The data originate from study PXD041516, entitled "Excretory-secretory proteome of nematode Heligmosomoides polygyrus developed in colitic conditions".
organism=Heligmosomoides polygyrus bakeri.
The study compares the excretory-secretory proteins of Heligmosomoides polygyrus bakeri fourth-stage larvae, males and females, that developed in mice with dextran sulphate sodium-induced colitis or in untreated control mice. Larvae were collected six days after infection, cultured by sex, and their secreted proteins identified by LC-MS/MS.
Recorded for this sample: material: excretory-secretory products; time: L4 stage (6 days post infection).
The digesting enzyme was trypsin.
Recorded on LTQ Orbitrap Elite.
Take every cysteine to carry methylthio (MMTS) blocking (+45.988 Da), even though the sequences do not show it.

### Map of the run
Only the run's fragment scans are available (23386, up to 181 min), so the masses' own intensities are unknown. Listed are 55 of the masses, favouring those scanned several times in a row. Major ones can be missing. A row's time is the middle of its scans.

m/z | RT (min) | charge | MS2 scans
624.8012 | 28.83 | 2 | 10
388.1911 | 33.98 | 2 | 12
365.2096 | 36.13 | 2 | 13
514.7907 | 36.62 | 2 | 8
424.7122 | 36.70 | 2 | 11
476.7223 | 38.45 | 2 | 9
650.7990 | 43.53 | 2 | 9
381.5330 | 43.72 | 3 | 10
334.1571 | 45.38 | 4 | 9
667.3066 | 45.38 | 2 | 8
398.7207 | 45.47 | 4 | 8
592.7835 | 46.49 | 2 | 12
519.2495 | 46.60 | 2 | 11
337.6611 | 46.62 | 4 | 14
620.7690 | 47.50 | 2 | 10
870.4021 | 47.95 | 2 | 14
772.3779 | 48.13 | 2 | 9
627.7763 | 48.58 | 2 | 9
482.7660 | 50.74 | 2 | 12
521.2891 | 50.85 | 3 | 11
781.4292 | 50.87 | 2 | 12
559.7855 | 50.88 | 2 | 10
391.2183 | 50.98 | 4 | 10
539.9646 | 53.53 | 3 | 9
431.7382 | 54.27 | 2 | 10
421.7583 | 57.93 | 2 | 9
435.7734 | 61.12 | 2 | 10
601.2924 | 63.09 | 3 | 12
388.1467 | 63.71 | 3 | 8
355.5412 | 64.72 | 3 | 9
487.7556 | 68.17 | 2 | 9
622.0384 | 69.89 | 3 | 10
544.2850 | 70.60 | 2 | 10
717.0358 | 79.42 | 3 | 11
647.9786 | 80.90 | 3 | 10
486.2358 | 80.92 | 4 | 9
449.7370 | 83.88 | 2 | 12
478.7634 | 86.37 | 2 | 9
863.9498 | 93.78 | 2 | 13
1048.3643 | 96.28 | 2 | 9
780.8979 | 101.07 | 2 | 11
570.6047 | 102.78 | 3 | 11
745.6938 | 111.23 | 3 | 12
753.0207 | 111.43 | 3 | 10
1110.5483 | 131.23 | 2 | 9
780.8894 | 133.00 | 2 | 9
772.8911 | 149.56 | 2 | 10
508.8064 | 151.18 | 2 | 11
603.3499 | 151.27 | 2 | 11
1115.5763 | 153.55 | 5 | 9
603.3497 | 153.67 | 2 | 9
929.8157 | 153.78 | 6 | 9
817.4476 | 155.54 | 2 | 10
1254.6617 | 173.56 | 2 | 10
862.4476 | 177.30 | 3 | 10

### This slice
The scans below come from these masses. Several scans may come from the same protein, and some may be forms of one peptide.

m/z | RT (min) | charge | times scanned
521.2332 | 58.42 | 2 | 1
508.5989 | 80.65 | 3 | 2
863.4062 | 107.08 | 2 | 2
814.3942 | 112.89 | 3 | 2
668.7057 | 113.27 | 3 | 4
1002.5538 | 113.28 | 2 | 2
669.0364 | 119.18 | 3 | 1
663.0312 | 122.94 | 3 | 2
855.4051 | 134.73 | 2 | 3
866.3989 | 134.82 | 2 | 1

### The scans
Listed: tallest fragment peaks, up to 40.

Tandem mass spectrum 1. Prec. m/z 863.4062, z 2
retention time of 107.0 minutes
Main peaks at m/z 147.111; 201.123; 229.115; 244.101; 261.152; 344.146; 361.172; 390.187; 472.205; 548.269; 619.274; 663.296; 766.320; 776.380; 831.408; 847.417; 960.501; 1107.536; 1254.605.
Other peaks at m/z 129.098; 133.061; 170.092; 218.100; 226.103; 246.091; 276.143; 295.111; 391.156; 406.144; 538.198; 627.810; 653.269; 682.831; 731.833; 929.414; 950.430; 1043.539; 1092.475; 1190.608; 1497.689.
Fragment assignments:
| m/z | ion |
|---|---|
| 147.111 | y1 |
| 548.269 | y5 |
| 663.296 | y6 |
| 776.380 | y7 |
| 847.417 | y8 |
| 960.501 | y9 |
| 1107.536 | y10 |
| 1254.605 | y11 |
| 627.810 | y11²⁺ |
| 1497.689 | y13 |
| 229.115 | b2 |
| 344.146 | b3 |
| 472.205 | b4 |
| 619.274 | b5 |
| 950.430 | b8 |
| 1043.539 | y10-CH4SO |
| 1190.608 | y11-CH4SO |
| 682.831 | y12-H2O²⁺ |
| 201.123 | a2 |
| 831.408 | prec-CH4SO²⁺ |
| 295.111 | int. FM[Oxidation] |
| 538.198 | int. DQFM[Oxidation] |
What it could be:
#1 DIDQFM[Oxidation]LALDGTENK, 99%
Protein: Enolase (HPBE_LOCUS19274, A0A183GB30)

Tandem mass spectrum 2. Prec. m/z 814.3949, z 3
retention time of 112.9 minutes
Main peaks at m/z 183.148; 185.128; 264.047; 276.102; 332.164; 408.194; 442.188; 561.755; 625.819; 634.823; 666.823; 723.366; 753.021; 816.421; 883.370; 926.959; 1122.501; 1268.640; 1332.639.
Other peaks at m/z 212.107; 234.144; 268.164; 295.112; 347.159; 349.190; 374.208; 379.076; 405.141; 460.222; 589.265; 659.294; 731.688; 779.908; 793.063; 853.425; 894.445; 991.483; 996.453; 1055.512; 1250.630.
Fragment assignments:
| m/z | ion |
|---|---|
| 659.294 | y5 |
| 1122.501 | y10 |
| 561.755 | y10²⁺ |
| 1332.639 | y12 |
| 666.823 | y12²⁺ |
| 723.366 | y13²⁺ |
| 779.908 | y14²⁺ |
| 753.021 | y19³⁺ |
| 185.128 | b2 |
| 883.370 | b7 |
| 996.453 | b8 |
| 1268.640 | y12-CH4SO |
| 634.823 | y12-CH4SO²⁺ |
| 793.063 | prec-CH4SO³⁺ |
| 268.164 | int. PIG |
What it could be:
#1 LAM[Dioxidation]QEFMILPIGATSFHEAM[Oxidation]R, 20%
#2 LAMQEFM[Dioxidation]ILPIGATSFHEAM[Oxidation]R, 20%
Too few site-determining ions to place the modification firmly.
Protein: Enolase (HPBE_LOCUS19274, A0A183GB30), if the peptide is right

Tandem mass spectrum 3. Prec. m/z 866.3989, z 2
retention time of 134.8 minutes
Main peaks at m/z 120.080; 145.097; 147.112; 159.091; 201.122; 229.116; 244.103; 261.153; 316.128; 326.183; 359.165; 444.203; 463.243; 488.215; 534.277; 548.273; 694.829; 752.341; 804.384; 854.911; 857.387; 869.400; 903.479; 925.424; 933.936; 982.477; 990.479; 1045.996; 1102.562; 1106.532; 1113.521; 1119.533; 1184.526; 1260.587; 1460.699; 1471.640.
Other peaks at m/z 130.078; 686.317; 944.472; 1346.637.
Relative to scan 1, the neutral mass is about 5.99 Da heavier. Recurring here: that scan's b2, y1 and y5. Shifted by that mass: that scan's y10 to 1113.521, y11 to 1260.587.
Fragment assignments:
| m/z | ion |
|---|---|
| 147.112 | y1 |
| 261.153 | y2 |
| 548.273 | y5 |
| 869.400 | y8 |
| 982.477 | y9 |
| 1113.521 | y10 |
| 1260.587 | y11 |
| 694.829 | y12²⁺ |
| 752.341 | y13²⁺ |
| 229.116 | b2 |
| 1184.526 | b10 |
| 1471.640 | b13 |
| 686.317 | y12-NH3²⁺ |
| 201.122 | a2 |
| 857.387 | prec-H2O²⁺ |
| 120.080 | imm. F |
What it could be:
#1 DIDQFMLALDGTENK plus a sodium ion in place of a proton (+21.982 Da), site not determined, 90%
Protein: Enolase (HPBE_LOCUS19274, A0A183GB30)

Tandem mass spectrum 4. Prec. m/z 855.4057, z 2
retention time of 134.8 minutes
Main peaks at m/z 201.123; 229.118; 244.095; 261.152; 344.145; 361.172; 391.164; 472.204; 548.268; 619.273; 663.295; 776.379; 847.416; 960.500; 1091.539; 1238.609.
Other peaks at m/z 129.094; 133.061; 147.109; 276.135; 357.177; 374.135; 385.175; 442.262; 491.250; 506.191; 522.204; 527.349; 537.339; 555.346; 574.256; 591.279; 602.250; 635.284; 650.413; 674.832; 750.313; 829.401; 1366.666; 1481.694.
Against scan 1, the neutral mass is about 16.00 Da lighter. Shared peaks include scan 1's b3, b4, b5, y5, y6, y7, y8 and y9. Shifted by that mass: that scan's y10 to 1091.539, y11 to 1238.609, y13 to 1481.694.
Fragment assignments:
| m/z | ion |
|---|---|
| 261.152 | y2 |
| 491.250 | y4 |
| 548.268 | y5 |
| 663.295 | y6 |
| 776.379 | y7 |
| 847.416 | y8 |
| 960.500 | y9 |
| 1091.539 | y10 |
| 1238.609 | y11 |
| 1366.666 | y12 |
| 1481.694 | y13 |
| 229.118 | b2 |
| 344.145 | b3 |
| 472.204 | b4 |
| 619.273 | b5 |
| 750.313 | b6 |
| 829.401 | y8-H2O |
| 674.832 | y12-H2O²⁺ |
| 602.250 | b5-NH3 |
| 201.123 | a2 |
| 591.279 | a5 |
| 244.095 | int. DQ |
| 276.135 | int. QF |
| 357.177 | int. IDQ |
| 391.164 | int. DQF |
| 522.204 | int. DQFM |
What it could be:
#1 DIDQFMLALDGTENK, 99%
Protein: Enolase (HPBE_LOCUS19274, A0A183GB30)

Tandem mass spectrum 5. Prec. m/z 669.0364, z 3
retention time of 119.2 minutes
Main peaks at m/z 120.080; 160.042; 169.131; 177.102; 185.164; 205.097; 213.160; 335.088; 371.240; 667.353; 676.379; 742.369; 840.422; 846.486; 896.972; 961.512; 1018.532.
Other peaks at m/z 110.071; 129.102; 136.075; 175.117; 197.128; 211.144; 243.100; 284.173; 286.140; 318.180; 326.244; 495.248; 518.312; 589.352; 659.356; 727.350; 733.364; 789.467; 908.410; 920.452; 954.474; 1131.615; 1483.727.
Fragment assignments:
| m/z | ion |
|---|---|
| 318.180 | y3 |
| 727.350 | y8 |
| 954.474 | y10 |
| 1483.727 | y15 |
| 742.369 | y15²⁺ |
| 840.422 | y17²⁺ |
| 896.972 | y18²⁺ |
| 213.160 | b2 |
| 326.244 | b3 |
| 129.102 | y1-H2O |
| 733.364 | y15-H2O²⁺ |
| 185.164 | a2 |
| 197.128 | int. PV |
| 211.144 | int. LP |
| 110.071 | imm. H |
| 120.080 | imm. F |
What it could be:
#1 VILPVPAFN[Deamidated]VINGGSHAGNK, 70%
#2 VILPVPAFNVIN[Deamidated]GGSHAGNK, 15%
Too few site-determining ions to place the modification firmly.
Protein: Enolase (HPBE_LOCUS19274, A0A183GB30)

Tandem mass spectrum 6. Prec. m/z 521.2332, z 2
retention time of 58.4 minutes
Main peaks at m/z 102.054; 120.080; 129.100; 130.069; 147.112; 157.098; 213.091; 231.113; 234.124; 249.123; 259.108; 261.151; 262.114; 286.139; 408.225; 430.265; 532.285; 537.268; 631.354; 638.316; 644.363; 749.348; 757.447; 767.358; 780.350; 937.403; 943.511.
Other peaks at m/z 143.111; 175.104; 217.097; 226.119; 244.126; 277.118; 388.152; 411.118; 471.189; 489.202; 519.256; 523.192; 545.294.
Fragment assignments:
| m/z | ion |
|---|---|
| 532.285 | y4 |
| 631.354 | y5 |
| 780.350 | y6 |
| 411.118 | b3 |
| 234.124 | a2 |
| 120.080 | imm. F |
What it could be:
#1 NFCVTQQR, 90%
Protein: Enolase (HPBE_LOCUS19274, A0A183GB30)

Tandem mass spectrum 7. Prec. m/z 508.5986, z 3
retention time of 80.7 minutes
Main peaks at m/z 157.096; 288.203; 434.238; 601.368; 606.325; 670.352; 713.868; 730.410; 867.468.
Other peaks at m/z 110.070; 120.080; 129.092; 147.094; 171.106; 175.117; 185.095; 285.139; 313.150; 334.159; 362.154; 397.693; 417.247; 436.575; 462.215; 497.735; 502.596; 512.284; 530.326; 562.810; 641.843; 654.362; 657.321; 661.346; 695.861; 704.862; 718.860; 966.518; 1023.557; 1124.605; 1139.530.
Fragment assignments:
| m/z | ion |
|---|---|
| 175.117 | y1 |
| 288.203 | y2 |
| 417.247 | y3 |
| 530.326 | y4 |
| 601.368 | y5 |
| 730.410 | y6 |
| 867.468 | y7 |
| 434.238 | y7²⁺ |
| 1023.557 | y9 |
| 512.284 | y9²⁺ |
| 1124.605 | y10 |
| 562.810 | y10²⁺ |
| 606.325 | y11²⁺ |
| 641.843 | y12²⁺ |
| 670.352 | y13²⁺ |
| 713.868 | y14²⁺ |
| 185.095 | b2 |
| 313.150 | b4 |
| 657.321 | b8 |
| 397.693 | b9²⁺ |
| 462.215 | b10²⁺ |
| 497.735 | b11²⁺ |
| 661.346 | y13-H2O²⁺ |
| 704.862 | y14-H2O²⁺ |
| 157.096 | a2 |
| 502.596 | prec-H2O³⁺ |
| 110.070 | imm. H |
What it could be:
#1 PSGASTGVHEALELR, 99%
Protein: Enolase (HPBE_LOCUS19274, A0A183GB30)

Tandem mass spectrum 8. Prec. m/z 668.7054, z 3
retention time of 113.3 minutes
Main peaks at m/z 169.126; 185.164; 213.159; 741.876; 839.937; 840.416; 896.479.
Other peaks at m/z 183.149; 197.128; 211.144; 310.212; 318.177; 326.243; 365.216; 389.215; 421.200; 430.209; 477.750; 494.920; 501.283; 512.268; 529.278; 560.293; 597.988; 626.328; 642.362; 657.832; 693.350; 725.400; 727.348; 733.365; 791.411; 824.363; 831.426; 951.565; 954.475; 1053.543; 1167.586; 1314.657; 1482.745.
Fragment assignments:
| m/z | ion |
|---|---|
| 318.177 | y3 |
| 389.215 | y4 |
| 727.348 | y8 |
| 421.200 | y9²⁺ |
| 954.475 | y10 |
| 1053.543 | y11 |
| 1167.586 | y12 |
| 1314.657 | y13 |
| 657.832 | y13²⁺ |
| 693.350 | y14²⁺ |
| 1482.745 | y15 |
| 741.876 | y15²⁺ |
| 791.411 | y16²⁺ |
| 839.937 | y17²⁺ |
| 560.293 | y17³⁺ |
| 896.479 | y18²⁺ |
| 597.988 | y18³⁺ |
| 213.159 | b2 |
| 326.243 | b3 |
| 951.565 | b9 |
| 824.363 | y9-NH3 |
| 733.365 | y15-NH3²⁺ |
| 831.426 | y17-NH3²⁺ |
| 185.164 | a2 |
| 183.149 | int. LP-CO |
| 197.128 | int. PV |
| 211.144 | int. LP |
| 310.212 | int. LPV |
| 365.216 | int. PVPA |
| 430.209 | int. PAFN |
| 529.278 | int. PAFNV |
| 626.328 | int. PVPAFN |
| 642.362 | int. PAFNVI |
What it could be:
#1 VILPVPAFNVINGGSHAGNK, 99%
Protein: Enolase (HPBE_LOCUS19274, A0A183GB30)

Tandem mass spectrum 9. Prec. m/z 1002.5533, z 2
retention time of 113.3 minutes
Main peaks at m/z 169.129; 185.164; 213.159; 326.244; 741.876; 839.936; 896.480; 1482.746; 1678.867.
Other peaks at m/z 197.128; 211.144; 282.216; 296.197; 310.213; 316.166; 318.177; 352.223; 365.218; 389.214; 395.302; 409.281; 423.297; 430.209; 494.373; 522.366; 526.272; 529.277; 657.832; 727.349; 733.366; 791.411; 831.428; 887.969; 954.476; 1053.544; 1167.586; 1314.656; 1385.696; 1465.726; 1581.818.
The same neutral mass as scan 8, at another charge and at about the same time. Shared peaks include scan 8's y12, y13, y13²⁺, y15, y15²⁺, y16²⁺, y17²⁺ and y18²⁺.
Fragment assignments:
| m/z | ion |
|---|---|
| 318.177 | y3 |
| 389.214 | y4 |
| 526.272 | y5 |
| 727.349 | y8 |
| 954.476 | y10 |
| 1053.544 | y11 |
| 1167.586 | y12 |
| 1314.656 | y13 |
| 657.832 | y13²⁺ |
| 1385.696 | y14 |
| 1482.746 | y15 |
| 741.876 | y15²⁺ |
| 1581.818 | y16 |
| 791.411 | y16²⁺ |
| 1678.867 | y17 |
| 839.936 | y17²⁺ |
| 896.480 | y18²⁺ |
| 213.159 | b2 |
| 326.244 | b3 |
| 423.297 | b4 |
| 522.366 | b5 |
| 1465.726 | y15-NH3 |
| 733.366 | y15-NH3²⁺ |
| 831.428 | y17-NH3²⁺ |
| 887.969 | y18-NH3²⁺ |
| 185.164 | a2 |
| 395.302 | a4 |
| 494.373 | a5 |
| 197.128 | int. PV |
| 211.144 | int. LP |
| 310.213 | int. LPV |
| 316.166 | int. PAF |
| 365.218 | int. PVPA |
| 430.209 | int. PAFN |
| 529.277 | int. PAFNV |
What it could be:
#1 VILPVPAFNVINGGSHAGNK, 99%
Protein: Enolase (HPBE_LOCUS19274, A0A183GB30)

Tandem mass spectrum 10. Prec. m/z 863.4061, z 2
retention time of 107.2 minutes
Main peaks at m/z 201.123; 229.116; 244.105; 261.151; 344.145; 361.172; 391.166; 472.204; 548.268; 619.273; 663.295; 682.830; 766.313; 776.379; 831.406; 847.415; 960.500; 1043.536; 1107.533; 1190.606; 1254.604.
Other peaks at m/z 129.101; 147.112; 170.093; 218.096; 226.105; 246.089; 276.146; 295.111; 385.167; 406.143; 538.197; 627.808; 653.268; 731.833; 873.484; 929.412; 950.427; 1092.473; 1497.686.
Same precursor as scan 1 and at about the same time. Recurring here: scan 1's y6, y7, y8, y9, y10, y11, y11²⁺ and y13.
Fragment assignments:
| m/z | ion |
|---|---|
| 147.112 | y1 |
| 548.268 | y5 |
| 663.295 | y6 |
| 776.379 | y7 |
| 847.415 | y8 |
| 960.500 | y9 |
| 1107.533 | y10 |
| 1254.604 | y11 |
| 627.808 | y11²⁺ |
| 1497.686 | y13 |
| 229.116 | b2 |
| 344.145 | b3 |
| 472.204 | b4 |
| 619.273 | b5 |
| 766.313 | b6 |
| 950.427 | b8 |
| 129.101 | y1-H2O |
| 1043.536 | y10-CH4SO |
| 1190.606 | y11-CH4SO |
| 682.830 | y12-H2O²⁺ |
| 201.123 | a2 |
| 831.406 | prec-CH4SO²⁺ |
| 295.111 | int. FM[Oxidation] |
| 538.197 | int. DQFM[Oxidation] |
What it could be:
#1 DIDQFM[Oxidation]LALDGTENK, 99%
Protein: Enolase (HPBE_LOCUS19274, A0A183GB30)

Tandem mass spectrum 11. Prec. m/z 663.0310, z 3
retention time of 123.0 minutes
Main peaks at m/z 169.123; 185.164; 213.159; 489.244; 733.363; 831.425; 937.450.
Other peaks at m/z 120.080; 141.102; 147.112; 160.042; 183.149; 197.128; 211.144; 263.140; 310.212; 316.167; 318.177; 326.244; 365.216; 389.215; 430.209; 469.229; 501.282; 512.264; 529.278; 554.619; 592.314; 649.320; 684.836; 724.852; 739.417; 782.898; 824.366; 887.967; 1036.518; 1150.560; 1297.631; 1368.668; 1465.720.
Against scan 9, this peptide measures about 17.02 Da lighter. Recurring here: scan 9's b2, b3, y3 and y4. Moved by the same mass, divided by the ion's charge: that scan's y10 to 937.450, y11 to 1036.518, y12 to 1150.560, y13 to 1297.631, y13²⁺ to 649.320.
Fragment assignments:
| m/z | ion |
|---|---|
| 147.112 | y1 |
| 318.177 | y3 |
| 389.215 | y4 |
| 824.366 | y9 |
| 937.450 | y10 |
| 469.229 | y10²⁺ |
| 1036.518 | y11 |
| 1150.560 | y12 |
| 1297.631 | y13 |
| 649.320 | y13²⁺ |
| 1368.668 | y14 |
| 684.836 | y14²⁺ |
| 1465.720 | y15 |
| 733.363 | y15²⁺ |
| 782.898 | y16²⁺ |
| 831.425 | y17²⁺ |
| 554.619 | y17³⁺ |
| 887.967 | y18²⁺ |
| 592.314 | y18³⁺ |
| 213.159 | b2 |
| 326.244 | b3 |
| 724.852 | y15-NH3²⁺ |
| 185.164 | a2 |
| 183.149 | int. LP-CO |
| 197.128 | int. PV |
| 211.144 | int. LP |
| 310.212 | int. LPV |
| 316.167 | int. PAF |
| 365.216 | int. PVPA |
| 430.209 | int. PAFN |
| 529.278 | int. PAFNV |
| 120.080 | imm. F |
What it could be:
#1 VILPVPAFNVIN[Ammonia-loss]GGSHAGNK, 70%
Protein: Enolase (HPBE_LOCUS19274, A0A183GB30), if the peptide is right

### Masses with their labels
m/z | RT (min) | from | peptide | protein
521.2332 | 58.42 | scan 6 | NFCVTQQR | Enolase (A0A183GB30)
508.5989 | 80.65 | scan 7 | PSGASTGVHEALELR | Enolase (A0A183GB30)
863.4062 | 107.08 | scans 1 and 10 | DIDQFM[Oxidation]LALDGTENK | Enolase (A0A183GB30)
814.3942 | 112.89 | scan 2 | LAM[Dioxidation]QEFMILPIGATSFHEAM[Oxidation]R (only a guess) | Enolase (A0A183GB30), if the peptide is right
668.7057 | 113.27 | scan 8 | VILPVPAFNVINGGSHAGNK | Enolase (A0A183GB30)
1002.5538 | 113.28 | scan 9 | VILPVPAFNVINGGSHAGNK | Enolase (A0A183GB30)
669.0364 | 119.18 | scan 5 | VILPVPAFN[Deamidated]VINGGSHAGNK (site uncertain) | Enolase (A0A183GB30)
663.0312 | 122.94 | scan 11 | VILPVPAFNVIN[Ammonia-loss]GGSHAGNK (uncertain) | Enolase (A0A183GB30), if the peptide is right
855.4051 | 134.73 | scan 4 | DIDQFMLALDGTENK | Enolase (A0A183GB30)
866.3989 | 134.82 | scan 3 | DIDQFMLALDGTENK + a sodium ion in place of a proton (+21.982 Da) (site open) | Enolase (A0A183GB30)

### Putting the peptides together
- Scans 1, 3, 4, 5, 6, 7, 8, 9 and 10: 4 peptides of Enolase (HPBE_LOCUS19274, A0A183GB30). These scans cover residues 36-50, 81-103 and 143-162 of its 402 residues. Scans 2 and 11 may belong here too.